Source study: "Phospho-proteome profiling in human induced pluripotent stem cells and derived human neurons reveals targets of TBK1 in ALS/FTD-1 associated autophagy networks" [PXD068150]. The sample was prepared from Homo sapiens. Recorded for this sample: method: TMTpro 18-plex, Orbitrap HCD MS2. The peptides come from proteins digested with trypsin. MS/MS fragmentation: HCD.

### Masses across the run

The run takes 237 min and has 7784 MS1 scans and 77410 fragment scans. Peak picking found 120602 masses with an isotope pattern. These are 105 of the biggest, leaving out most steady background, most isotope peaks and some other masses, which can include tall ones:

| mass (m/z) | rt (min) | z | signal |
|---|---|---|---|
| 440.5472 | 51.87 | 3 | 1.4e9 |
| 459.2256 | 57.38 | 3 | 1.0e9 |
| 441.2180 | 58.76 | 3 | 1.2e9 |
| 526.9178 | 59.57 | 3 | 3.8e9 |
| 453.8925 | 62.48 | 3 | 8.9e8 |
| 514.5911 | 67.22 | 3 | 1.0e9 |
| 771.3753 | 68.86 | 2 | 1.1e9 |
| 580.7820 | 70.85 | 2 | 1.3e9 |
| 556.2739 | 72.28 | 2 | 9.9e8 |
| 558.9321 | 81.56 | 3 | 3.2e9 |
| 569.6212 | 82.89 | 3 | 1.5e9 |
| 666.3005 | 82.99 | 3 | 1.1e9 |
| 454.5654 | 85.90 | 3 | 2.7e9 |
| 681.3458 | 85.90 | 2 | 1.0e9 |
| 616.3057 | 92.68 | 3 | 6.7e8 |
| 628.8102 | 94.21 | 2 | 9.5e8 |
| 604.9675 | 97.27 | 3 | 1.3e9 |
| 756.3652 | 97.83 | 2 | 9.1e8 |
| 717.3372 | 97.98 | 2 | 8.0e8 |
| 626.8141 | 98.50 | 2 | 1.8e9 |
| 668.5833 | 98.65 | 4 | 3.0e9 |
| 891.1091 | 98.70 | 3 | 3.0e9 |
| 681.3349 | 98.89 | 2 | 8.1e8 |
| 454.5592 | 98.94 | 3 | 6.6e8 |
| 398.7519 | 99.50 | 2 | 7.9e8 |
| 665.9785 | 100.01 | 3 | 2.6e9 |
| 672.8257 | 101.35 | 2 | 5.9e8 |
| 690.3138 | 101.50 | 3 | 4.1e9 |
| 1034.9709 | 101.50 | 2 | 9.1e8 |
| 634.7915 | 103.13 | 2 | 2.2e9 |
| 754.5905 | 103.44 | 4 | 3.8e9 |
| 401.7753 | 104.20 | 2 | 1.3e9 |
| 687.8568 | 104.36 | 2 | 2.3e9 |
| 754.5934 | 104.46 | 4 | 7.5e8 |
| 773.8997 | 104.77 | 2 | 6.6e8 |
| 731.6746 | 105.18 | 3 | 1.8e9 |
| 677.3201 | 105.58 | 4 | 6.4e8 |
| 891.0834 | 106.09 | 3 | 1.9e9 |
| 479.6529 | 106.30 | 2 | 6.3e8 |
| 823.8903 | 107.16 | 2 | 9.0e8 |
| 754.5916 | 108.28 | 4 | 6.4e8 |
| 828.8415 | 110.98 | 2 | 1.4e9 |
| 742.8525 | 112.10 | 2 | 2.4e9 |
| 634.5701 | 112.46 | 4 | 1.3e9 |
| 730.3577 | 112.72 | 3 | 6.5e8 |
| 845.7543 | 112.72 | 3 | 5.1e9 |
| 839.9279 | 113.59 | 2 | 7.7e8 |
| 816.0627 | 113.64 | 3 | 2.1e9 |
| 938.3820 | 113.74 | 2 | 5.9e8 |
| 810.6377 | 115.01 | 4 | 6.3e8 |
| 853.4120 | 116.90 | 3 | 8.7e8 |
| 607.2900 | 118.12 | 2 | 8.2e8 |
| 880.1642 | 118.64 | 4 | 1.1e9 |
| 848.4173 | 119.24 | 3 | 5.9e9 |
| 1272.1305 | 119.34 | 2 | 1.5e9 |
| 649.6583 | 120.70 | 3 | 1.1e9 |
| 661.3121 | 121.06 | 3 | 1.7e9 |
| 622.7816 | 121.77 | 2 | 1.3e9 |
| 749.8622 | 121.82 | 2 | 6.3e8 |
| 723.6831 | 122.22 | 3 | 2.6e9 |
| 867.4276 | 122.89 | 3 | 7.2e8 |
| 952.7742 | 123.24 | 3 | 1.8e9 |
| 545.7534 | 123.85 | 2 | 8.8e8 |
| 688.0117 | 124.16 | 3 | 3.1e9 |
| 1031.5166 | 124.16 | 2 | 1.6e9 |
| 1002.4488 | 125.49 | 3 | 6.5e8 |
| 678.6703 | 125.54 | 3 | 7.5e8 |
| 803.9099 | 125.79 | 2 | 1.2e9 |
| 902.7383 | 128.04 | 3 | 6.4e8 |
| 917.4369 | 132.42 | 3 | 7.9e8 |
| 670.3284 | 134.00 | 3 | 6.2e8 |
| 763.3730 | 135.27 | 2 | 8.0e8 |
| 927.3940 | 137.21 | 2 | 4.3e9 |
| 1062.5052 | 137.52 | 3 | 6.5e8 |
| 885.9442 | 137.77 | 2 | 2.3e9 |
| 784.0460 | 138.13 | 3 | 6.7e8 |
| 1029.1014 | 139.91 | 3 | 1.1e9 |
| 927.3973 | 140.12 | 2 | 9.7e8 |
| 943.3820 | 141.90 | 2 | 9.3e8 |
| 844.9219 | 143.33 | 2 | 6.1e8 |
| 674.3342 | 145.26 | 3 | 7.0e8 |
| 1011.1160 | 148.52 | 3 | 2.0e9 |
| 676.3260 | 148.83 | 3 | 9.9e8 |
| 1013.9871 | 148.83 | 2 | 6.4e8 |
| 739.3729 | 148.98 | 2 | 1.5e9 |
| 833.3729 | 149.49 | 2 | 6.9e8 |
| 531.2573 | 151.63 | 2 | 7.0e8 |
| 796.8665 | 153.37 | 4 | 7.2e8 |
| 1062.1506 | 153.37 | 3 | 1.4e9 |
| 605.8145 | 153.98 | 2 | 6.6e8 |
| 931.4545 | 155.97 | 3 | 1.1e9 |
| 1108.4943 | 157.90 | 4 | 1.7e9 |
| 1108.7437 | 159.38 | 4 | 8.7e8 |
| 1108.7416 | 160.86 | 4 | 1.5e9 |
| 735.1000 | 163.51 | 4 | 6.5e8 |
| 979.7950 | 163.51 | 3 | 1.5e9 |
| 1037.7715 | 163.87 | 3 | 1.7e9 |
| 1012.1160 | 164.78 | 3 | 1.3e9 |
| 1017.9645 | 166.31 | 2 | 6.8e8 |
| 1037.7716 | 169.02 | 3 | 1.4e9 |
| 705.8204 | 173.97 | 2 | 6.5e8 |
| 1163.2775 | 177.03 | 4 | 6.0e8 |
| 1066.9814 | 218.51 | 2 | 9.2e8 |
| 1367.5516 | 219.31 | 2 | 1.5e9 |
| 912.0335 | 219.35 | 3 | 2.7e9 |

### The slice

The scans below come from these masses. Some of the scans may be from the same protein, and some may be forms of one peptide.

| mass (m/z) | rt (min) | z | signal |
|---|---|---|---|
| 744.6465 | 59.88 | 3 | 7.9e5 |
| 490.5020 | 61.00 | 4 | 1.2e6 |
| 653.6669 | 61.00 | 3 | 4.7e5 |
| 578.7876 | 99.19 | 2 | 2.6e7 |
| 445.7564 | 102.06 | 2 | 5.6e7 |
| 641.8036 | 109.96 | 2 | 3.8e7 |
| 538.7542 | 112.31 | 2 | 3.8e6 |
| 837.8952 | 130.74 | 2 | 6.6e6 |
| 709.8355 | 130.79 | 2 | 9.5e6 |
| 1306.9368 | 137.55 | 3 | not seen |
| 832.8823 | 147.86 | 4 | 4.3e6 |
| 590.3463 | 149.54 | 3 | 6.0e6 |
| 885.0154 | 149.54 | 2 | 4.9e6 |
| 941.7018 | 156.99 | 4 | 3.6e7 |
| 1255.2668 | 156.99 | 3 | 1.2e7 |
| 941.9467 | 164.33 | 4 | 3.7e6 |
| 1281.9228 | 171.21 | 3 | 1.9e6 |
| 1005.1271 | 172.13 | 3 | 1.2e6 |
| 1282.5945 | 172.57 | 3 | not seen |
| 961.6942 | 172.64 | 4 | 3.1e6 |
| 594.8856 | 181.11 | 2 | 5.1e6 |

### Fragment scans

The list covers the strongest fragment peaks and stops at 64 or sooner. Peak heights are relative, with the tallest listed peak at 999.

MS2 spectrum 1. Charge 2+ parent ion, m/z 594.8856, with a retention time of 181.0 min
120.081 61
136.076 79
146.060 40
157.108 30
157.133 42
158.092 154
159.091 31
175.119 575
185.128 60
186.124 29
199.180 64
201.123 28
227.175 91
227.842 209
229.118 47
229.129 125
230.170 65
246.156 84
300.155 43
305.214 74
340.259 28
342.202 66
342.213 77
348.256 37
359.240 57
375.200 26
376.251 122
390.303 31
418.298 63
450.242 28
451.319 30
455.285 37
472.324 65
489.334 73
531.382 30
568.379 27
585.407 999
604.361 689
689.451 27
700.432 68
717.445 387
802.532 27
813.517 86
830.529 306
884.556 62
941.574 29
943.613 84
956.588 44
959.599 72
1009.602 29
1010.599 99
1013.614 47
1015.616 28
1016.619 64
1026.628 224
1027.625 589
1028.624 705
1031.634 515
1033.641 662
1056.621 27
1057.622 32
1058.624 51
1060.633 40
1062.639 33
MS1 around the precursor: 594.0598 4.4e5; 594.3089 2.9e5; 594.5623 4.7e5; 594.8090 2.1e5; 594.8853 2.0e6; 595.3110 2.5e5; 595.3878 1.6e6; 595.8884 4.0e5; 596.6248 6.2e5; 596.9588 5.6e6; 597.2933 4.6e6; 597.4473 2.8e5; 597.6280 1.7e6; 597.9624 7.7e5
Matched peaks: 175.119 y1; 246.156 y2; 359.240 y3; 472.324 y4; 585.407 y5; 700.432 y6; 813.517 y7; 376.251 b1; 489.334 b2; 604.361 b3; 717.445 b4; 830.529 b5; 943.613 b6; 157.108 y1-H2O; 158.092 y1-NH3; 229.129 y2-NH3; 342.213 y3-NH3; 568.379 y5-NH3; 348.256 a1; 689.451 a4; 802.532 a5; 157.133 internal LA-CO; 185.128 internal LA; 199.180 internal IL-CO; 201.123 internal LD-CO; 227.175 internal IL; 229.118 internal LD; 340.259 internal ILL; 342.202 internal LDI; 455.285 internal LDIL; 305.214 whole tag
Likeliest peptide: (+304.21)-ALDILLAR, probability 95%
Protein: E3 ubiquitin-protein ligase TRIM71 (TRIM71, Q2Q1W2)

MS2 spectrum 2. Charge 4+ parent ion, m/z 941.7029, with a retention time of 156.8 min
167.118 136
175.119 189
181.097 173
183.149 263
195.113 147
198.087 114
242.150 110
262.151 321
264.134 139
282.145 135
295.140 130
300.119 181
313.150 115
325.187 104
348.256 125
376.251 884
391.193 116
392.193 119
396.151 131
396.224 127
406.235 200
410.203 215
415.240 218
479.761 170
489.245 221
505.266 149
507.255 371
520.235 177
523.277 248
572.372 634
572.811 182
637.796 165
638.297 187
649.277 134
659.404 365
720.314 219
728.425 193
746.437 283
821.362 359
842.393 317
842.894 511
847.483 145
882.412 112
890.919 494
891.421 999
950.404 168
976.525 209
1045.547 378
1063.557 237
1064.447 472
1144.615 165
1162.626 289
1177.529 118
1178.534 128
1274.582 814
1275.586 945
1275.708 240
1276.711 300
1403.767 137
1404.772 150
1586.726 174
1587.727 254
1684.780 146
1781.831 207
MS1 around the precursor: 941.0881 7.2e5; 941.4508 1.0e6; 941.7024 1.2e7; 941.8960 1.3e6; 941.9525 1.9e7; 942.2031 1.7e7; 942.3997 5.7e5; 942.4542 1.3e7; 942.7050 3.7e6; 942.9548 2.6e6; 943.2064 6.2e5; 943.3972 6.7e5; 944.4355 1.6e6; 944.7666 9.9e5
Matched peaks: 175.119 y1; 262.151 y2; 391.193 y3; 520.235 y4; 649.277 y5; 720.314 y6; 821.362 y7; 950.404 y8; 1064.447 y9; 1177.529 y10; 1274.582 y11; 637.796 y11++; 1586.726 y14; 842.393 y15++; 890.919 y16++; 376.251 b1; 572.372 b3; 659.404 b4; 746.437 b5; 847.483 b6; 976.525 b7; 1063.557 b8; 1162.626 b9; 1275.708 b10; 1403.767 b11; 882.412 y16-NH3++; 728.425 b5-H2O; 1045.547 b8-H2O; 1144.615 b9-H2O; 348.256 a1; 167.118 internal PP-CO; 195.113 internal PP; 242.150 internal IQ; 264.134 internal PPS-H2O; 282.145 internal PPS; 295.140 internal PSQ-H2O; 313.150 internal PSQ; 325.187 internal PLN; 410.203 internal PPSQ; 507.255 internal PPPSQ; 638.297 y11++ 13C; 842.894 y15++ 13C; 891.421 y16++ 13C; 1178.534 y10 13C; 1275.586 y11 13C; 1276.711 b10 13C; 1404.772 b11 13C; 1587.727 y14 13C
Likeliest peptide: (+304.21)-APVSSTESVIQSNT(+79.97)PTPPPSQPLNETAEEESR, probability 50% / (+304.21)-APVSSTESVIQSNTPT(+79.97)PPPSQPLNETAEEESR, probability 30% / (+304.21)-APVSSTESVIQS(+79.97)NTPTPPPSQPLNETAEEESR, probability 15%
The peaks do not settle the modification site.
Protein: Echinoderm microtubule-associated protein-like 4 (EML4, Q9HC35)

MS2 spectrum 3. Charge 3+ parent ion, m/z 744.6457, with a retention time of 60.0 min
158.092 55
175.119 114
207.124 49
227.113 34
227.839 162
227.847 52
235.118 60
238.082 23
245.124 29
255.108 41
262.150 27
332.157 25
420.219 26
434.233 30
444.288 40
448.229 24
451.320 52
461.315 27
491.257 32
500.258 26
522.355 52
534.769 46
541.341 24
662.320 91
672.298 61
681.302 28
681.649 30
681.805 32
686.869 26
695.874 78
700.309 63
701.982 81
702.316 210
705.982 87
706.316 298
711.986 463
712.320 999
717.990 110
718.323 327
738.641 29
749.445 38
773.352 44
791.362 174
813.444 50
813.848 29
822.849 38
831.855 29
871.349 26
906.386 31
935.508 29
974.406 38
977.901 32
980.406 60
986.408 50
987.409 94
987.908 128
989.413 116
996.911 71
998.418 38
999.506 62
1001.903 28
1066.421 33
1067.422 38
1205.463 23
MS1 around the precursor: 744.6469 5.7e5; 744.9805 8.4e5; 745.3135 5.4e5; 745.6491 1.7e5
Matched peaks: 175.119 y1; 262.150 y2; 420.219 y4; 491.257 y5; 662.320 y7; 791.362 y8; 906.386 y9; 1066.421 y10; 461.315 b1; 999.506 b6; 500.258 b6++; 158.092 y1-NH3; 245.124 y2-NH3; 332.157 y3-NH3; 773.352 y8-H2O; 541.341 b2-NH3; 448.229 b5-NH3++; 534.769 b7-H3PO4++; 672.298 b9-H3PO4++; 711.986 precursor-H3PO4+++; 738.641 precursor-H2O+++; 712.320 precursor-H3PO4+++ 13C; 1067.422 y10 13C
Likeliest peptide: (+304.21)-RPHGC(+57.02)SS(+79.97)C(+57.02)DEGNAASSR, probability 98%
Protein: E3 ubiquitin-protein ligase TRIM71 (TRIM71, Q2Q1W2)

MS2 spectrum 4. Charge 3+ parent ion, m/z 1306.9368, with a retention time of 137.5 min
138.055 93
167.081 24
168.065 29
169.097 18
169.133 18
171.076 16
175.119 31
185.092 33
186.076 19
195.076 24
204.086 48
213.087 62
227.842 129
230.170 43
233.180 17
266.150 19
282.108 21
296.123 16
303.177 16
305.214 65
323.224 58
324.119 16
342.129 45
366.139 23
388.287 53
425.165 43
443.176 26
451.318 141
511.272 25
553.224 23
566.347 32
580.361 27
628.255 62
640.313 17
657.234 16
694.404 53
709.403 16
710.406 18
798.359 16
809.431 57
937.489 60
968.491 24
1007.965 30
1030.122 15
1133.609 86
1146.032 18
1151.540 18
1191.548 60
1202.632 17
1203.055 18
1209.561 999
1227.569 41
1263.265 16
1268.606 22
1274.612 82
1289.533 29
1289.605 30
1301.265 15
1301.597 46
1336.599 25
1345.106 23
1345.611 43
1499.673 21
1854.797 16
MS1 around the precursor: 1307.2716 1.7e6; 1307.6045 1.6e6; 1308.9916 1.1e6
Matched peaks: none made
Likeliest peptide: unidentified

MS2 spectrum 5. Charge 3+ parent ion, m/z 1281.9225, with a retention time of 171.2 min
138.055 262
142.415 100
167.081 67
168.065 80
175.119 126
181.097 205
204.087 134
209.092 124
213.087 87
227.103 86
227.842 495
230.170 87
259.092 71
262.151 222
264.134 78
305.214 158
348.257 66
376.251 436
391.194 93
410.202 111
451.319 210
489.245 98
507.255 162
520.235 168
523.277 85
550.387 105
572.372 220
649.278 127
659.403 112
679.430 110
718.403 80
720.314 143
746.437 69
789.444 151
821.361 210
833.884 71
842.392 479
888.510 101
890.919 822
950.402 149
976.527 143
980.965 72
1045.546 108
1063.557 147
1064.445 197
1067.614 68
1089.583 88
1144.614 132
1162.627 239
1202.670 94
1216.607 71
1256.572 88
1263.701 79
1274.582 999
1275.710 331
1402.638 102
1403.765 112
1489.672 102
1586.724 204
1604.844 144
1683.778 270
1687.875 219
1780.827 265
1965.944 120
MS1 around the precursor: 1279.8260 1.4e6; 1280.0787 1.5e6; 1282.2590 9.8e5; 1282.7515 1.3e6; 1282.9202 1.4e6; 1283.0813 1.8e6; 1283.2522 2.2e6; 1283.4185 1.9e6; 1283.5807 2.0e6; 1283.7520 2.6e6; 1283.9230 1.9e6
Matched peaks: 175.119 y1; 262.151 y2; 391.194 y3; 520.235 y4; 649.278 y5; 720.314 y6; 821.361 y7; 950.402 y8; 1064.445 y9; 1274.582 y11; 1402.638 y12; 1489.672 y13; 1586.724 y14; 1683.778 y15; 842.392 y15++; 1780.827 y16; 890.919 y16++; 376.251 b1; 572.372 b3; 659.403 b4; 746.437 b5; 976.527 b7; 1063.557 b8; 1162.627 b9; 1275.710 b10; 1403.765 b11; 1604.844 b13; 1256.572 y11-H2O; 833.884 y15-NH3++; 980.965 y18-H3PO4++; 1045.546 b8-H2O; 1144.614 b9-H2O; 1687.875 b14-H3PO4; 1965.944 b16-H3PO4; 348.257 a1; 259.092 internal EE; 410.202 internal PPSQ; 507.255 internal PPPSQ; 305.214 whole tag
Likeliest peptide: (+304.21)-APVSSTESVIQSNT(+79.97)PT(+79.97)PPPSQPLNETAEEESR, probability 90% / (+304.21)-APVSSTESVIQS(+79.97)NTPT(+79.97)PPPSQPLNETAEEESR, probability 10%
The peaks do not settle the modification site.
Protein: Echinoderm microtubule-associated protein-like 4 (EML4, Q9HC35)

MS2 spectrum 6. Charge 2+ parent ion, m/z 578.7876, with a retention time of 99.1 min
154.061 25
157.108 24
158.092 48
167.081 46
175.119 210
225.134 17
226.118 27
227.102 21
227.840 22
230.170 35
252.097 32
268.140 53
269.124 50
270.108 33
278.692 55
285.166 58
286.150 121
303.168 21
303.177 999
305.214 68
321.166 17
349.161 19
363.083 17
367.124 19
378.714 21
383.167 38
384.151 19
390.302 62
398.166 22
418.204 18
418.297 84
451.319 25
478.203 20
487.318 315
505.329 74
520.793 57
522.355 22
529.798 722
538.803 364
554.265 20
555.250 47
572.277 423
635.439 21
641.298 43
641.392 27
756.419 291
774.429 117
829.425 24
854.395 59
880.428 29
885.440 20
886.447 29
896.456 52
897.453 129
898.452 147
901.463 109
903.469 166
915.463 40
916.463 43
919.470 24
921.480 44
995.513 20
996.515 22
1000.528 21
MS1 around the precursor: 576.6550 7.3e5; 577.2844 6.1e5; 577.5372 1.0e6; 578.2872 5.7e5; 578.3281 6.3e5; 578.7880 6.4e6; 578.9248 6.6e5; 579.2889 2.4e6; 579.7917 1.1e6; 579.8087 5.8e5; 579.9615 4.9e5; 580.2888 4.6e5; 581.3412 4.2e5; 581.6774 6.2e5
Matched peaks: 175.119 y1; 303.177 y2; 418.204 y3; 572.277 y5; 418.297 b1; 854.395 b5; 157.108 y1-H2O; 158.092 y1-NH3; 285.166 y2-H2O; 286.150 y2-NH3; 554.265 y5-H2O; 555.250 y5-NH3; 641.298 y6-H3PO4; 487.318 b2-H3PO4; 641.392 b4-H3PO4; 756.419 b5-H3PO4; 390.302 a1; 529.798 precursor-H3PO4++; 270.108 internal PGD; 398.166 internal PGDQ; 305.214 whole tag
Likeliest peptide: (+304.21)-IS(+79.97)PGDQR, probability 99%
Protein: Neural proliferation differentiation and control protein 1 (NPDC1, Q9NQX5)

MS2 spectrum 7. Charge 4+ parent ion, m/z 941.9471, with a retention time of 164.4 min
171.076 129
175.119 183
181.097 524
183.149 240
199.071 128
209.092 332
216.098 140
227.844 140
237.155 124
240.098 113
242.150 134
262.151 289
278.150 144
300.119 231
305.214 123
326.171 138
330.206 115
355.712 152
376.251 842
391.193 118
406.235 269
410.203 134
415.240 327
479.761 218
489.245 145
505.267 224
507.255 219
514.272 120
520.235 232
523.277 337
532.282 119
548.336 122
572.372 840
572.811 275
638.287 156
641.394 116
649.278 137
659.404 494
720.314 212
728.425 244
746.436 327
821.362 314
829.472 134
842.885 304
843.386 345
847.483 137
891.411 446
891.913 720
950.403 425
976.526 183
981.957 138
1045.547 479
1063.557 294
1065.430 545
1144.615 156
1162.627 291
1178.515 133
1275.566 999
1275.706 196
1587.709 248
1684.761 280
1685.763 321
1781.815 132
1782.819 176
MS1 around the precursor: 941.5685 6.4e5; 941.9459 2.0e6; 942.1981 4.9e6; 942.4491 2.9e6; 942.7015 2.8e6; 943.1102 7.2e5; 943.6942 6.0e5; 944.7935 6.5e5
Compared with scan 5, this peptide measures about 78.99 Da lighter. The peaks in common include that scan's y1, y2, y3, y4, y5, y6, y7 and y8.
Matched peaks: 175.119 y1; 262.151 y2; 391.193 y3; 520.235 y4; 649.278 y5; 720.314 y6; 821.362 y7; 950.403 y8; 1065.430 y9; 1178.515 y10; 1275.566 y11; 638.287 y11++; 1587.709 y14; 1684.761 y15; 842.885 y15++; 1781.815 y16; 891.411 y16++; 376.251 b1; 572.372 b3; 659.404 b4; 746.436 b5; 847.483 b6; 976.526 b7; 1063.557 b8; 1162.627 b9; 1275.706 b10; 641.394 b4-H2O; 728.425 b5-H2O; 829.472 b6-H2O; 1045.547 b8-H2O; 1144.615 b9-H2O; 216.098 internal QS; 242.150 internal IQ; 326.171 internal PLN(+0.98); 410.203 internal PPSQ; 507.255 internal PPPSQ; 305.214 whole tag; 843.386 y15++ 13C; 891.913 y16++ 13C; 1685.763 y15 13C; 1782.819 y16 13C
Likeliest peptide: (+304.21)-APVSSTESVIQSNTPT(+79.97)PPPSQPLN(+0.98)ETAEEESR, probability 90%
Protein: Echinoderm microtubule-associated protein-like 4 (EML4, Q9HC35)

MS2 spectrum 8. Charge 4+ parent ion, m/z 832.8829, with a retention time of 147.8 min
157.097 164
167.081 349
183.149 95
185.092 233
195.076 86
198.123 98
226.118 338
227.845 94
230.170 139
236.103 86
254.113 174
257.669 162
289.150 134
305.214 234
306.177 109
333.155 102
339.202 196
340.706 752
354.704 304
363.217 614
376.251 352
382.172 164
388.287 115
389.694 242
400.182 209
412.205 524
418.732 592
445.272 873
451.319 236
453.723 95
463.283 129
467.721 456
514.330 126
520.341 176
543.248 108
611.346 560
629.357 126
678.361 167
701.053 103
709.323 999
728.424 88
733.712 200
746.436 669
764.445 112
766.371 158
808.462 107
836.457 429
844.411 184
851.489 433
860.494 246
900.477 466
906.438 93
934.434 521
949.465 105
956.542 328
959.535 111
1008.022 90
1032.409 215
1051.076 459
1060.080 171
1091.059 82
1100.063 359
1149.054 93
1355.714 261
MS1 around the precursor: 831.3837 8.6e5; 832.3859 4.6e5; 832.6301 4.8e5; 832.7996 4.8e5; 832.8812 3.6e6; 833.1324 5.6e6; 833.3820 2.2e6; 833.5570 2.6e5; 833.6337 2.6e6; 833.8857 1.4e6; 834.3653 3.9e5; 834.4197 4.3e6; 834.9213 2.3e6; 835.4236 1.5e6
Matched peaks: 451.319 y1; 844.411 y4; 949.465 y12++; 1149.054 y16++; 766.371 y16+++; 376.251 b1; 543.248 b2; 1032.409 b6; 520.341 y2-H3PO4; 746.436 y4-H3PO4; 900.477 y12-H3PO4++; 1008.022 y14-H3PO4++; 1100.063 y16-H3PO4++; 445.272 b2-H3PO4; 709.323 b4-H3PO4; 934.434 b6-H3PO4; 339.202 internal QPL; 400.182 internal QPSS; 305.214 whole tag
Likeliest peptide: (+304.21)-AS(+79.97)PS(+79.97)PQPSSQPLQIHRQT(+79.97)PES(+79.97)K(+304.21), probability 80% / (+304.21)-AS(+79.97)PS(+79.97)PQPSS(+79.97)QPLQIHRQTPES(+79.97)K(+304.21), probability 5% / something unlisted, probability 15%
The peaks do not settle the modification site.
Protein: Echinoderm microtubule-associated protein-like 4 (EML4, Q9HC35)

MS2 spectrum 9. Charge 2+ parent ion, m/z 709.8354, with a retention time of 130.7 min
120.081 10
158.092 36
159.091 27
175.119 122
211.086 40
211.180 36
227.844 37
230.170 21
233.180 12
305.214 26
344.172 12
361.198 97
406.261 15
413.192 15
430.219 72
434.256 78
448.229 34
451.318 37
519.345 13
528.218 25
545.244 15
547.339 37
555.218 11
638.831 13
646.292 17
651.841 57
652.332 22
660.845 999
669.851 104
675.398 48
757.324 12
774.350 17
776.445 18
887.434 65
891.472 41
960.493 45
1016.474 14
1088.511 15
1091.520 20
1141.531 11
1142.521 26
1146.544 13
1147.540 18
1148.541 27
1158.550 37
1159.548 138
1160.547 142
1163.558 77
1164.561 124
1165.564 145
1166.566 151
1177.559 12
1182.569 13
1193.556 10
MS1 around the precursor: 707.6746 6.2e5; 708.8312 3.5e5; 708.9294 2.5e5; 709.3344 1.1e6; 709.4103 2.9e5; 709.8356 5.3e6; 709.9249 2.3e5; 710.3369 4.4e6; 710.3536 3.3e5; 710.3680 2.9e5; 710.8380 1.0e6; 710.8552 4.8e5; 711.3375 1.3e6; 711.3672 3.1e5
Matched peaks: 175.119 y1; 361.198 y2; 434.256 b1; 547.339 b2; 675.398 b3; 776.445 b4; 891.472 b5; 158.092 y1-NH3; 344.172 y2-NH3; 430.219 y3-H3PO4; 545.244 y4-H3PO4; 646.292 y5-H3PO4; 774.350 y6-H3PO4; 887.434 y7-H3PO4; 960.493 b6-H3PO4; 406.261 a1; 519.345 a2; 660.845 precursor-H3PO4++; 159.091 imm(W); 305.214 whole tag
Likeliest peptide: (+304.21)-EIQTDS(+79.97)WR, probability 99%
Protein: Nesprin-2 (SYNE2, Q8WXH0)

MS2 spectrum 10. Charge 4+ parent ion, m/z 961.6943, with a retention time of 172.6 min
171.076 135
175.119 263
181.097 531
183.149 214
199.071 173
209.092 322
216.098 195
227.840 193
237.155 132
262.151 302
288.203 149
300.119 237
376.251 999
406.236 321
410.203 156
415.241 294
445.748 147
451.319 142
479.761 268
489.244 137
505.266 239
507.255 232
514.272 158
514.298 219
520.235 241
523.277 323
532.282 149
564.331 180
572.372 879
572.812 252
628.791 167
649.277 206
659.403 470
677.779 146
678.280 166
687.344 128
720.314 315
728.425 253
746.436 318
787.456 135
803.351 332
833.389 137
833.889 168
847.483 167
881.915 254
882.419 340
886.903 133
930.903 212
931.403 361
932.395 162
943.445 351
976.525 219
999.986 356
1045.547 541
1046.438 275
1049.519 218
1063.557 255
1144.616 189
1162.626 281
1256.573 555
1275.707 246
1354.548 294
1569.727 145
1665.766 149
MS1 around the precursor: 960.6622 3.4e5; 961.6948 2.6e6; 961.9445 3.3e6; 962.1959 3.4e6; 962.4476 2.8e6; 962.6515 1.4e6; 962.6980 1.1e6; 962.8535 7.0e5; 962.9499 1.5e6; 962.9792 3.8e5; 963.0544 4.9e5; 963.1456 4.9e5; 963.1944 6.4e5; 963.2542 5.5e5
Matched peaks: 175.119 y1; 262.151 y2; 520.235 y4; 649.277 y5; 720.314 y6; 1354.548 y11; 677.779 y11++; 930.903 y16++; 376.251 b1; 572.372 b3; 659.403 b4; 746.436 b5; 847.483 b6; 976.525 b7; 1063.557 b8; 1162.626 b9; 1275.707 b10; 803.351 y7-H3PO4; 932.395 y8-H3PO4; 1046.438 y9-H3PO4; 1256.573 y11-H3PO4; 628.791 y11-H3PO4++; 1665.766 y15-H3PO4; 833.389 y15-H3PO4++; 881.915 y16-H3PO4++; 728.425 b5-H2O; 1045.547 b8-H2O; 1144.616 b9-H2O; 216.098 internal QS; 410.203 internal PPSQ; 507.255 internal PPPSQ; 678.280 y11++ 13C; 833.889 y15-H3PO4++ 13C; 882.419 y16-H3PO4++ 13C; 931.403 y16++ 13C
Likeliest peptide: (+304.21)-APVSSTESVIQSNT(+79.97)PTPPPSQPLNET(+79.97)AEEESR, probability 45% / (+304.21)-APVSSTESVIQSNTPT(+79.97)PPPSQPLNET(+79.97)AEEESR, probability 30% / (+304.21)-APVSSTESVIQS(+79.97)NTPTPPPSQPLNET(+79.97)AEEESR, probability 20%
The peaks do not settle the modification site.
Protein: Echinoderm microtubule-associated protein-like 4 (EML4, Q9HC35)

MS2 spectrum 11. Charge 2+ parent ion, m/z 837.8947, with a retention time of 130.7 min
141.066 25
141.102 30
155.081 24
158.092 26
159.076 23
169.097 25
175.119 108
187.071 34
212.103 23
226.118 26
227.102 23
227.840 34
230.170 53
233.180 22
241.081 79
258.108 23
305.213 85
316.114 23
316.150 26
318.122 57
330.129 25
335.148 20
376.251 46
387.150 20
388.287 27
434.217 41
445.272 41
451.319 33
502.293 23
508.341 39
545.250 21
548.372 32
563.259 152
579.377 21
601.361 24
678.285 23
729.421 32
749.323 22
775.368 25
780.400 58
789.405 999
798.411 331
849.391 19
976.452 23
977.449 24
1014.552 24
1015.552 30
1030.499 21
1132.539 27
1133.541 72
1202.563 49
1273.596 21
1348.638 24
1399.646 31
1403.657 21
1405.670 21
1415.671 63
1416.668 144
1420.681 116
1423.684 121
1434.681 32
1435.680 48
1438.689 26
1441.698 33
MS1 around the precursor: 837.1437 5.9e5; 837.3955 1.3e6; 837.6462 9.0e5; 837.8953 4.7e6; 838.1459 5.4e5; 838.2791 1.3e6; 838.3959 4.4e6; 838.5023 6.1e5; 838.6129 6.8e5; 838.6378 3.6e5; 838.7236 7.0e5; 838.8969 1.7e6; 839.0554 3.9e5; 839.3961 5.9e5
Matched peaks: 175.119 y1; 335.148 y2; 434.217 y3; 563.259 y4; 678.285 y5; 749.323 y6; 976.452 y8; 1132.539 y10; 376.251 b1; 158.092 y1-NH3; 318.122 y2-NH3; 545.250 y4-H2O; 445.272 b2-H3PO4; 502.293 b3-H3PO4; 601.361 b4-H3PO4; 729.421 b5-H3PO4; 1014.552 b8-H3PO4; 305.213 whole tag; 977.449 y8 13C; 1015.552 b8-H3PO4 13C
Likeliest peptide: (+304.21)-AS(+79.97)GVQVADEVC(+57.02)R, probability 99%
Protein: Destrin (DSTN, P60981)

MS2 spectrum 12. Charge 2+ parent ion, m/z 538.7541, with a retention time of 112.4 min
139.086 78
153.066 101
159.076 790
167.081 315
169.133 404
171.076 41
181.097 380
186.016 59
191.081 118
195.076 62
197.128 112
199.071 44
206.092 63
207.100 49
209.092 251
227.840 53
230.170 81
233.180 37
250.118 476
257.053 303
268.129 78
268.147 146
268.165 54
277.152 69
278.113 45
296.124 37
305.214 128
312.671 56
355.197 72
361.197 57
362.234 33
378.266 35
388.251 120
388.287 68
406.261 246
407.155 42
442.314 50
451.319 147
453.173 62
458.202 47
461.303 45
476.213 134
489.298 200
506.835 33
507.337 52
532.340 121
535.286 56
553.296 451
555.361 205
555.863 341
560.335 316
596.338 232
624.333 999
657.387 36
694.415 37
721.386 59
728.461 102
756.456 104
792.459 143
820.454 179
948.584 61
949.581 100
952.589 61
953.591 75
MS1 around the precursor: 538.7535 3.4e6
Matched peaks: 186.016 y1; 257.053 y2; 453.173 y4; 406.261 b1; 553.296 b2; 624.333 b3; 721.386 b4; 820.454 b5; 159.076 y2-H3PO4; 355.197 y4-H3PO4; 489.298 b2-CH4SO; 535.286 b2-H2O; 560.335 b3-CH4SO; 657.387 b4-CH4SO; 756.456 b5-CH4SO; 378.266 a1; 596.338 a3; 792.459 a5; 268.165 internal APV; 305.214 whole tag
Likeliest peptide: (+304.21)-TM(+15.99)APVAS(+79.97), probability 99%
Protein: Replication factor C subunit 2 (RFC2, P35250)

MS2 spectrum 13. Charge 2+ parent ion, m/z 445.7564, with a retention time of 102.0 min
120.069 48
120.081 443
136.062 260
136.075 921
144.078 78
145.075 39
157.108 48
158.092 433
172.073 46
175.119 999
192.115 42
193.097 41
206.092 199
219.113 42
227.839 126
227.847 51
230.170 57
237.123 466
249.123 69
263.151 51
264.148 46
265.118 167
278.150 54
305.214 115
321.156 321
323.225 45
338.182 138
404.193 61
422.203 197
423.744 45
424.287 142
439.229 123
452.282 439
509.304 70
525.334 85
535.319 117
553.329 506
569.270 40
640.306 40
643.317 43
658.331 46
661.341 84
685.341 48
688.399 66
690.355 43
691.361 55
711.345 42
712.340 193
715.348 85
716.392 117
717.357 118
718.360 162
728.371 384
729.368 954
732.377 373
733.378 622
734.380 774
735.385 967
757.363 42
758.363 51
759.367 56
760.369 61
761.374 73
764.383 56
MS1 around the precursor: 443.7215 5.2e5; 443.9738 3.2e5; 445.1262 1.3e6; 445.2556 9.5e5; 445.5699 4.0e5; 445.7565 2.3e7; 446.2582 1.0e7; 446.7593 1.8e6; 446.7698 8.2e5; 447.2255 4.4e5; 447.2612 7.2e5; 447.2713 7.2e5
Matched peaks: none made
Likeliest peptide: unknown

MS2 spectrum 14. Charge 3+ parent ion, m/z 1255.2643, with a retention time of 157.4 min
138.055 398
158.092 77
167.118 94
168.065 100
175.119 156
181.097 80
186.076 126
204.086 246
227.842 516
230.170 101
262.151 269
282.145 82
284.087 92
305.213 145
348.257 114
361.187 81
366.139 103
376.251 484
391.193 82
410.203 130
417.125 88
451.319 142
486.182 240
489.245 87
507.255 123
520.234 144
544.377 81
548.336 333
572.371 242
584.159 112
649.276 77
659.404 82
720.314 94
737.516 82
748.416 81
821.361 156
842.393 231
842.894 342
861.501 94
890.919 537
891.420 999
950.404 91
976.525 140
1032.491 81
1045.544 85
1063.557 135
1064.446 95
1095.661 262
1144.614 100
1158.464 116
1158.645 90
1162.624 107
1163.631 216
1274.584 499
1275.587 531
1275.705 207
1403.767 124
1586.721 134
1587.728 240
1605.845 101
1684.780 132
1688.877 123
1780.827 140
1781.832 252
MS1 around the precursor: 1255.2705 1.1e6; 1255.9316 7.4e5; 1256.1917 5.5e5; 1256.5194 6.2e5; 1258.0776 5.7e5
Relative to scan 5, this peptide measures about 79.97 Da lighter. Shared peaks include that scan's y7, y8, y9, y11, y14, y15++, y16 and y16++.
Matched peaks: 175.119 y1; 262.151 y2; 391.193 y3; 520.234 y4; 649.276 y5; 720.314 y6; 821.361 y7; 950.404 y8; 1064.446 y9; 1274.584 y11; 1586.721 y14; 842.393 y15++; 1780.827 y16; 890.919 y16++; 376.251 b1; 572.371 b3; 659.404 b4; 976.525 b7; 1063.557 b8; 1162.624 b9; 1275.705 b10; 1403.767 b11; 158.092 y1-NH3; 1045.544 b8-H2O; 1144.614 b9-H2O; 1688.877 b14-NH3; 348.257 a1; 544.377 a3; 282.145 internal PPS; 410.203 internal PPSQ; 507.255 internal PPPSQ; 305.213 whole tag; 842.894 y15++ 13C; 891.420 y16++ 13C; 1275.587 y11 13C; 1587.728 y14 13C; 1781.832 y16 13C
Likeliest peptide: (+304.21)-APVSSTESVIQSNTPT(+79.97)PPPSQPLNETAEEESR, probability 60% / (+304.21)-APVSSTESVIQSNT(+79.97)PTPPPSQPLNETAEEESR, probability 25% / (+304.21)-APVSSTESVIQS(+79.97)NTPTPPPSQPLNETAEEESR, probability 10%
The peaks do not settle the modification site.
Protein: Echinoderm microtubule-associated protein-like 4 (EML4, Q9HC35)

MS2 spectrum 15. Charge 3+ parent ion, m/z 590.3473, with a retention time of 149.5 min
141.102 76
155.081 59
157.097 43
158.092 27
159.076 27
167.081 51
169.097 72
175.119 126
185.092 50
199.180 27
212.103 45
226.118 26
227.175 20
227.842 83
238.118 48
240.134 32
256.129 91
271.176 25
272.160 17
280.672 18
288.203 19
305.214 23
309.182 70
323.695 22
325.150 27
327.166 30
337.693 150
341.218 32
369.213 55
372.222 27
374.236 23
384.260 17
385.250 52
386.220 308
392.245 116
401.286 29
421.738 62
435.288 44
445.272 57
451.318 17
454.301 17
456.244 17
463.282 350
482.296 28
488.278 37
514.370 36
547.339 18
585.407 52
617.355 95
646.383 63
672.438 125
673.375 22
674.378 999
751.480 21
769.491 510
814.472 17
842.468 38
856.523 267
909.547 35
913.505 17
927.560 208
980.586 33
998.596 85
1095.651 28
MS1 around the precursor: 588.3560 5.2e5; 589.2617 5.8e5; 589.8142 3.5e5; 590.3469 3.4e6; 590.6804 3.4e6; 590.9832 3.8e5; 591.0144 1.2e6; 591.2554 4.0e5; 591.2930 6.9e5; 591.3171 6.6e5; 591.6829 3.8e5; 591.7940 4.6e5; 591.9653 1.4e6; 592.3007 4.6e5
Matched peaks: 175.119 y1; 288.203 y2; 401.286 y3; 514.370 y4; 585.407 y5; 672.438 y6; 769.491 y7; 385.250 y7++; 856.523 y8; 927.560 y9; 998.596 y10; 1095.651 y11; 392.245 b1; 463.282 b2; 617.355 b4; 674.378 b5; 842.468 b7; 913.505 b8; 158.092 y1-NH3; 271.176 y2-NH3; 384.260 y3-NH3; 751.480 y7-H2O; 909.547 y9-H2O; 980.586 y10-H2O; 445.272 b2-H2O; 435.288 a2; 646.383 a5; 814.472 a7; 141.102 internal AP-CO; 155.081 internal PG; 157.097 internal SP-CO; 159.076 internal AS; 167.081 internal SP-H2O; 169.097 internal AP; 185.092 internal SP; 199.180 internal LL-CO; 212.103 internal PGG; 226.118 internal APG; 227.175 internal LL; 238.118 internal ASP-H2O; 240.134 internal PAA; 256.129 internal ASP; 272.160 internal SAL; 327.166 internal PAAS; 369.213 internal PSAL; 482.296 internal PSALL; 305.214 whole tag
Likeliest peptide: (+304.21)-SAPGGPAASPSALLLR, probability 99%
Protein: E3 ubiquitin-protein ligase TRIM71 (TRIM71, Q2Q1W2)

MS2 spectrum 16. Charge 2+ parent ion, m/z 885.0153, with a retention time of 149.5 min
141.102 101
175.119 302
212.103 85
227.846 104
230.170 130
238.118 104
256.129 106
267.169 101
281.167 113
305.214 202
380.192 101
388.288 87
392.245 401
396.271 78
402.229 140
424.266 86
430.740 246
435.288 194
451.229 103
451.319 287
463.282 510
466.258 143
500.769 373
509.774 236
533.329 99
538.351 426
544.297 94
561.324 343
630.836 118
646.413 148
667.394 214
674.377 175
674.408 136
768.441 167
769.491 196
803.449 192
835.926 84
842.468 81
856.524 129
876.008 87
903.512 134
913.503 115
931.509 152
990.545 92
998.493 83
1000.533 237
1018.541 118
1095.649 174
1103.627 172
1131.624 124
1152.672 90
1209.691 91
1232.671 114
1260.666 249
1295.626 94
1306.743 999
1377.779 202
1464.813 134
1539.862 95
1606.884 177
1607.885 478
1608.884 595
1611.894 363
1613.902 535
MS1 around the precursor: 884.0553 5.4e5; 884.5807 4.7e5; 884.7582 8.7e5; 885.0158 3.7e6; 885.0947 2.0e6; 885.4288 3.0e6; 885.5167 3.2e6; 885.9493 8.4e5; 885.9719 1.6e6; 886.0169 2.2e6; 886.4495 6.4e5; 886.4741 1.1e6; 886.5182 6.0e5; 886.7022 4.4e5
The same neutral mass as scan 15, in a different charge state and at about the same time. Shared peaks include scan 15's b2, b5, b7, b8, y1, y7, y8 and y11.
Matched peaks: 175.119 y1; 769.491 y7; 856.524 y8; 1095.649 y11; 1152.672 y12; 1209.691 y13; 1306.743 y14; 1377.779 y15; 392.245 b1; 463.282 b2; 674.377 b5; 842.468 b7; 913.503 b8; 1000.533 b9; 435.288 a2; 876.008 precursor-H2O++; 212.103 internal PGG; 238.118 internal ASP-H2O; 256.129 internal ASP; 380.192 internal PGGPA; 451.229 internal PGGPAA; 305.214 whole tag
Likeliest peptide: (+304.21)-SAPGGPAASPSALLLR, probability 99%
Protein: E3 ubiquitin-protein ligase TRIM71 (TRIM71, Q2Q1W2)

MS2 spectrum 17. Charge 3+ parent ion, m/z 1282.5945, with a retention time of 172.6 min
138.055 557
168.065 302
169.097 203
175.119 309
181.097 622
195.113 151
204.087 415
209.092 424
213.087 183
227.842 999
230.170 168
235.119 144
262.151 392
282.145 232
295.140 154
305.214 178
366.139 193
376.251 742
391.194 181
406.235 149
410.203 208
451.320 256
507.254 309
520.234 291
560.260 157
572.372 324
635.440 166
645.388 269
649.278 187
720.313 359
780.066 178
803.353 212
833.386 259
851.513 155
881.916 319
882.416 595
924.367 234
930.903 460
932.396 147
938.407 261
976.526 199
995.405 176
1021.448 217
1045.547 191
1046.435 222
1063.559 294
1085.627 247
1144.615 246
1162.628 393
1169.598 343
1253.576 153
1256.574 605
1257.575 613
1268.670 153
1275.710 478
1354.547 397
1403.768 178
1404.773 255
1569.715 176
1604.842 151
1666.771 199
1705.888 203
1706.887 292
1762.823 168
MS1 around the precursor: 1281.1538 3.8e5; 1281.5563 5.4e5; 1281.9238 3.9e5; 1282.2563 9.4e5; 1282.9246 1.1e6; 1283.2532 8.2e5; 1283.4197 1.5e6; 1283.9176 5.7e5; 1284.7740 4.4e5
Matched peaks: 175.119 y1; 262.151 y2; 391.194 y3; 520.234 y4; 649.278 y5; 720.313 y6; 1354.547 y11; 930.903 y16++; 376.251 b1; 572.372 b3; 976.526 b7; 1063.559 b8; 1162.628 b9; 1275.710 b10; 1403.768 b11; 1604.842 b13; 1705.888 b14; 803.353 y7-H3PO4; 932.396 y8-H3PO4; 1046.435 y9-H3PO4; 1256.574 y11-H3PO4; 833.386 y15-H3PO4++; 1762.823 y16-H3PO4; 881.916 y16-H3PO4++; 1045.547 b8-H2O; 1144.615 b9-H2O; 195.113 internal PP; 282.145 internal PPS; 410.203 internal PPSQ; 507.254 internal PPPSQ; 305.214 whole tag; 882.416 y16-H3PO4++ 13C; 1257.575 y11-H3PO4 13C; 1404.773 b11 13C; 1706.887 b14 13C
Likeliest peptide: (+304.21)-APVSSTESVIQSNTPT(+79.97)PPPSQPLNET(+79.97)AEEESR via the M+2 peak, probability 95%
Protein: Echinoderm microtubule-associated protein-like 4 (EML4, Q9HC35)

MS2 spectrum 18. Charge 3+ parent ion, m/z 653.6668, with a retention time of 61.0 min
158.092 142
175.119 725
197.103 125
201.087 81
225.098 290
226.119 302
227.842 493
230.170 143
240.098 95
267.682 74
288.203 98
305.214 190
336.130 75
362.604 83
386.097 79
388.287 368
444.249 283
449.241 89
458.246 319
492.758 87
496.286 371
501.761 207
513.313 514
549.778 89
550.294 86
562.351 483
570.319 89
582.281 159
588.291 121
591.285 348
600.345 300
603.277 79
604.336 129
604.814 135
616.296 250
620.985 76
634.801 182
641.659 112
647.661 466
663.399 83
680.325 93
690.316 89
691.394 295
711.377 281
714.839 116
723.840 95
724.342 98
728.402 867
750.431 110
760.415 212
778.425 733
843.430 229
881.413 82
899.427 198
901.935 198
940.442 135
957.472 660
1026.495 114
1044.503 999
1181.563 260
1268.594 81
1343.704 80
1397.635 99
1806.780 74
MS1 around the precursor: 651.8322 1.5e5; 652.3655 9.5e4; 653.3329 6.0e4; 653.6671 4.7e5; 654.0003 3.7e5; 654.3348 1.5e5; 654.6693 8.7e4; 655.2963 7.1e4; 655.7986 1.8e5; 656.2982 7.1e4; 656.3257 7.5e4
Matched peaks: 175.119 y1; 288.203 y2; 513.313 y4; 600.345 y5; 728.402 y6; 843.430 y7; 957.472 y8; 1044.503 y9; 1181.563 y10; 591.285 y10++; 1268.594 y11; 634.801 y11++; 1397.635 y12; 562.351 b2; 691.394 b3; 778.425 b4; 458.246 b5++; 501.761 b6++; 616.296 b8++; 680.325 b9++; 723.840 b10++; 158.092 y1-NH3; 496.286 y4-NH3; 711.377 y6-NH3; 940.442 y8-NH3; 1026.495 y9-H2O; 582.281 y10-H2O++; 690.316 y12-H2O++; 760.415 b4-H2O; 449.241 b5-H2O++; 492.758 b6-H2O++; 549.778 b7-H2O++; 714.839 b10-H2O++; 663.399 a3; 750.431 a4; 647.661 precursor-H2O+++; 197.103 internal SH-CO; 225.098 internal SH; 226.119 internal PQ; 305.214 whole tag; 724.342 b10++ 13C
Likeliest peptide: (+304.21)-KEESHSNDQSPQIR, probability 70% / K(+304.21)EESHSNDQSPQIR, probability 30%
The peaks do not settle the modification site.
Protein: Echinoderm microtubule-associated protein-like 4 (EML4, Q9HC35)

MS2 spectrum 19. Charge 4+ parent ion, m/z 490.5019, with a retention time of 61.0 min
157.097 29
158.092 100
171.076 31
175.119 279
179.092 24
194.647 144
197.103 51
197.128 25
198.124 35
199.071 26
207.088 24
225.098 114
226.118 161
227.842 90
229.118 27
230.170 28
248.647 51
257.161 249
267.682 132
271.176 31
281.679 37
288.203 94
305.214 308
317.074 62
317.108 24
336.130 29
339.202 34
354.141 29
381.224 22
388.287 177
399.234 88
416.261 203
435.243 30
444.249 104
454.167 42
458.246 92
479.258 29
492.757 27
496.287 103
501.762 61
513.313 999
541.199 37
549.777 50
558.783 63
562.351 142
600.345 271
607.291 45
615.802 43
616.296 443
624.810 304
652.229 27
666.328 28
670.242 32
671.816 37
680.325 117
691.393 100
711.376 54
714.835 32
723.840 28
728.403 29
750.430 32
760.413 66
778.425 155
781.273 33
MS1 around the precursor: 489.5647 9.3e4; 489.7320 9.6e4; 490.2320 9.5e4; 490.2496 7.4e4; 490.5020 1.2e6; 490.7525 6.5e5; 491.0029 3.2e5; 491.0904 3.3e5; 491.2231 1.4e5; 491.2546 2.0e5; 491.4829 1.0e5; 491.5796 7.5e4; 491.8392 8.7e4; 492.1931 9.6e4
Matched peaks: 175.119 y1; 288.203 y2; 416.261 y3; 513.313 y4; 257.161 y4++; 600.345 y5; 728.403 y6; 562.351 b2; 281.679 b2++; 691.393 b3; 778.425 b4; 458.246 b5++; 501.762 b6++; 558.783 b7++; 616.296 b8++; 680.325 b9++; 723.840 b10++; 158.092 y1-NH3; 271.176 y2-NH3; 399.234 y3-NH3; 496.287 y4-NH3; 248.647 y4-NH3++; 711.376 y6-NH3; 760.413 b4-H2O; 492.757 b6-H2O++; 549.777 b7-H2O++; 607.291 b8-H2O++; 671.816 b9-NH3++; 714.835 b10-H2O++; 750.430 a4; 197.103 internal SH-CO; 198.124 internal PQ-CO; 207.088 internal SH-H2O; 225.098 internal SH; 226.118 internal PQ; 317.108 internal SND; 336.130 internal ESH-H2O; 339.202 internal PQI; 354.141 internal ESH; 454.167 internal HSND; 305.214 whole tag
Likeliest peptide: (+304.21)-KEESHSNDQSPQIR, probability 60% / K(+304.21)EESHSNDQSPQIR, probability 40%
The peaks do not settle the modification site.
Protein: Echinoderm microtubule-associated protein-like 4 (EML4, Q9HC35)

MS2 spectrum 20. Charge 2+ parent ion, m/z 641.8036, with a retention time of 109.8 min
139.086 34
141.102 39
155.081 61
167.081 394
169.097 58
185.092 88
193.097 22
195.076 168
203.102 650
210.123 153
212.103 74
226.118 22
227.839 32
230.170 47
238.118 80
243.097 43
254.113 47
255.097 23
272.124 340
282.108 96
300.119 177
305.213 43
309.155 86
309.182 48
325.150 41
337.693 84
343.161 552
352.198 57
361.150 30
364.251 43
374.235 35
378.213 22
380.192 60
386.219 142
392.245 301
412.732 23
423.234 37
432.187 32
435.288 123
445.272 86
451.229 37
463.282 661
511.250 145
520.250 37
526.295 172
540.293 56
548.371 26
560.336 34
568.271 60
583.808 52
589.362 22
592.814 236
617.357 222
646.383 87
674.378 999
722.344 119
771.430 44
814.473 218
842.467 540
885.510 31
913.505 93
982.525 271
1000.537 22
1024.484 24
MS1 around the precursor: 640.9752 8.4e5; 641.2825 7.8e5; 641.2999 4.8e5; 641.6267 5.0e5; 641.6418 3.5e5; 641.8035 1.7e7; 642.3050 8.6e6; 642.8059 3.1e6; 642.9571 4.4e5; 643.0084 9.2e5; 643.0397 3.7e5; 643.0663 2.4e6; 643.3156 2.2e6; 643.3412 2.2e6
Relative to scan 16, the neutral mass is about 486.42 Da lighter. Recurring here: scan 16's b1, b2, b5, b7 and b8.
Matched peaks: 203.102 y2; 392.245 b1; 463.282 b2; 560.336 b3; 617.357 b4; 674.378 b5; 771.430 b6; 842.467 b7; 913.505 b8; 185.092 y2-H2O; 272.124 y3-H3PO4; 343.161 y4-H3PO4; 511.250 y6-H3PO4; 568.271 y7-H3PO4; 722.344 y9-H3PO4; 445.272 b2-H2O; 982.525 b9-H3PO4; 364.251 a1; 435.288 a2; 589.362 a4; 646.383 a5; 814.473 a7; 885.510 a8; 592.814 precursor-H3PO4++; 141.102 internal AP-CO; 155.081 internal PG; 169.097 internal AP; 212.103 internal PGG; 226.118 internal APG; 309.155 internal PGGP; 380.192 internal PGGPA; 451.229 internal PGGPAA; 305.213 whole tag
Likeliest peptide: (+304.21)-SAPGGPAAS(+79.97)PS, probability 99%
Protein: E3 ubiquitin-protein ligase TRIM71 (TRIM71, Q2Q1W2)

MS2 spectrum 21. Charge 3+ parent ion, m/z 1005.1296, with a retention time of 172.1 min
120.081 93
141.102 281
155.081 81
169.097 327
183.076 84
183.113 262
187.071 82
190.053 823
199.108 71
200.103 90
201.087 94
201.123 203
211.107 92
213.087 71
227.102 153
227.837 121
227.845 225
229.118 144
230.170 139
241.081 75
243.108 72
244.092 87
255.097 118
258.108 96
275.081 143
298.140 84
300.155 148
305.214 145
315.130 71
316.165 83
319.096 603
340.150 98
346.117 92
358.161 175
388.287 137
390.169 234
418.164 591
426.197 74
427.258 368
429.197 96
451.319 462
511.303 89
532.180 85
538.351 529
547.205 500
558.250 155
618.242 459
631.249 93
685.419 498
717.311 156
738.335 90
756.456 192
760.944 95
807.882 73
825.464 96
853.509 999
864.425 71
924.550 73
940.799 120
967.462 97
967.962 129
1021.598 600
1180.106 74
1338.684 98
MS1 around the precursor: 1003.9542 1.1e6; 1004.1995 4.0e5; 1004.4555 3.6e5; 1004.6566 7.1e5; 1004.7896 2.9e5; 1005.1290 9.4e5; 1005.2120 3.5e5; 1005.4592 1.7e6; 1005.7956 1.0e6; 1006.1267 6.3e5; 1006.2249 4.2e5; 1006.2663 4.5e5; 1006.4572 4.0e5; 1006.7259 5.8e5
Matched peaks: 451.319 y1; 538.351 y2; 685.419 y3; 756.456 y4; 853.509 y5; 427.258 y5++; 924.550 y6; 1021.598 y7; 511.303 y7++; 1338.684 y10; 190.053 b1; 319.096 b2; 418.164 b3; 547.205 b4; 618.242 b5; 717.311 b6; 967.962 y16-NH3++; 255.097 b2-CH4SO; 390.169 a3; 141.102 internal PA-CO; 169.097 internal PA; 183.076 internal EA-H2O; 187.071 internal GE; 200.103 internal AQ; 201.087 internal EA; 201.123 internal EV-CO; 211.107 internal EV-H2O; 213.087 internal DP; 229.118 internal EV; 243.108 internal GGAG; 244.092 internal QD; 258.108 internal AGE; 275.081 internal C(+57.02)GG; 300.155 internal VEA; 315.130 internal AQD; 316.165 internal PAF; 340.150 internal EVE-H2O; 346.117 internal C(+57.02)GGA; 358.161 internal EVE; 429.197 internal EVEA; 120.081 imm(F); 305.214 whole tag
Likeliest peptide: (+42.01)-M(+15.99)EVEAVC(+57.02)GGAGEVEAQDSDPAPAFSK(+304.21), probability 99%
Protein: Replication factor C subunit 2 (RFC2, P35250)

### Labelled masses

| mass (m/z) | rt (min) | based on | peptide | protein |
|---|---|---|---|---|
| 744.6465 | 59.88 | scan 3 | (+304.21)-RPHGC(+57.02)SS(+79.97)C(+57.02)DEGNAASSR | TRIM71 |
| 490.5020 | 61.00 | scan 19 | (+304.21)-KEESHSNDQSPQIR (site uncertain) | EML4 |
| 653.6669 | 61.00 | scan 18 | (+304.21)-KEESHSNDQSPQIR (site uncertain) | EML4 |
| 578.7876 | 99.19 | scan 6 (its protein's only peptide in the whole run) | (+304.21)-IS(+79.97)PGDQR | NPDC1 (rests on one peptide) |
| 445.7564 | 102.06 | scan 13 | unassigned | - |
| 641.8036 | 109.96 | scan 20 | (+304.21)-SAPGGPAAS(+79.97)PS | TRIM71 |
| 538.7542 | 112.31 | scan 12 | (+304.21)-TM(+15.99)APVAS(+79.97) | RFC2 |
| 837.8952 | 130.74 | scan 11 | (+304.21)-AS(+79.97)GVQVADEVC(+57.02)R | DSTN |
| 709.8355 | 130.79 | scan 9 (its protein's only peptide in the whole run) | (+304.21)-EIQTDS(+79.97)WR | SYNE2 (rests on one peptide) |
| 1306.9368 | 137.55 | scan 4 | unassigned | - |
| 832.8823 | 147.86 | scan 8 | (+304.21)-AS(+79.97)PS(+79.97)PQPSSQPLQIHRQT(+79.97)PES(+79.97)K(+304.21) (site uncertain) | EML4 |
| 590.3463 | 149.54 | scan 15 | (+304.21)-SAPGGPAASPSALLLR | TRIM71 |
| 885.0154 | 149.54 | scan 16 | (+304.21)-SAPGGPAASPSALLLR | TRIM71 |
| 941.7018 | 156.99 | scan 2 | (+304.21)-APVSSTESVIQSNT(+79.97)PTPPPSQPLNETAEEESR (site uncertain) | EML4 |
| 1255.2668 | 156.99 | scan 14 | (+304.21)-APVSSTESVIQSNTPT(+79.97)PPPSQPLNETAEEESR (site uncertain) | EML4 |
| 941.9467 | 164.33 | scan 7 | (+304.21)-APVSSTESVIQSNTPT(+79.97)PPPSQPLN(+0.98)ETAEEESR | EML4 |
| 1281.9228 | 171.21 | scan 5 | (+304.21)-APVSSTESVIQSNT(+79.97)PT(+79.97)PPPSQPLNETAEEESR (site uncertain) | EML4 |
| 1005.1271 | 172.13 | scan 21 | (+42.01)-M(+15.99)EVEAVC(+57.02)GGAGEVEAQDSDPAPAFSK(+304.21) | RFC2 |
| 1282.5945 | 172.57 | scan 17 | (+304.21)-APVSSTESVIQSNTPT(+79.97)PPPSQPLNET(+79.97)AEEESR via the M+2 peak | EML4 |
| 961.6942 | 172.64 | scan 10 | (+304.21)-APVSSTESVIQSNT(+79.97)PTPPPSQPLNET(+79.97)AEEESR (site uncertain) | EML4 |
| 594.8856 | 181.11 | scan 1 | (+304.21)-ALDILLAR | TRIM71 |

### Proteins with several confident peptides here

- Scans 1, 3, 15, 16 and 20: 4 peptides of E3 ubiquitin-protein ligase TRIM71 (TRIM71, Q2Q1W2). These scans cover residues 179-211 and 427-434 of its 868 residues.
- Scans 2, 5, 7, 8, 10, 14, 17, 18 and 19: 3 peptides of Echinoderm microtubule-associated protein-like 4 (EML4, Q9HC35). These scans cover residues 129-164 and 884-915 of its 981 residues.
- Scans 12 and 21: 2 peptides of Replication factor C subunit 2 (RFC2, P35250). These scans cover residues 1-26 and 348-354 of its 354 residues.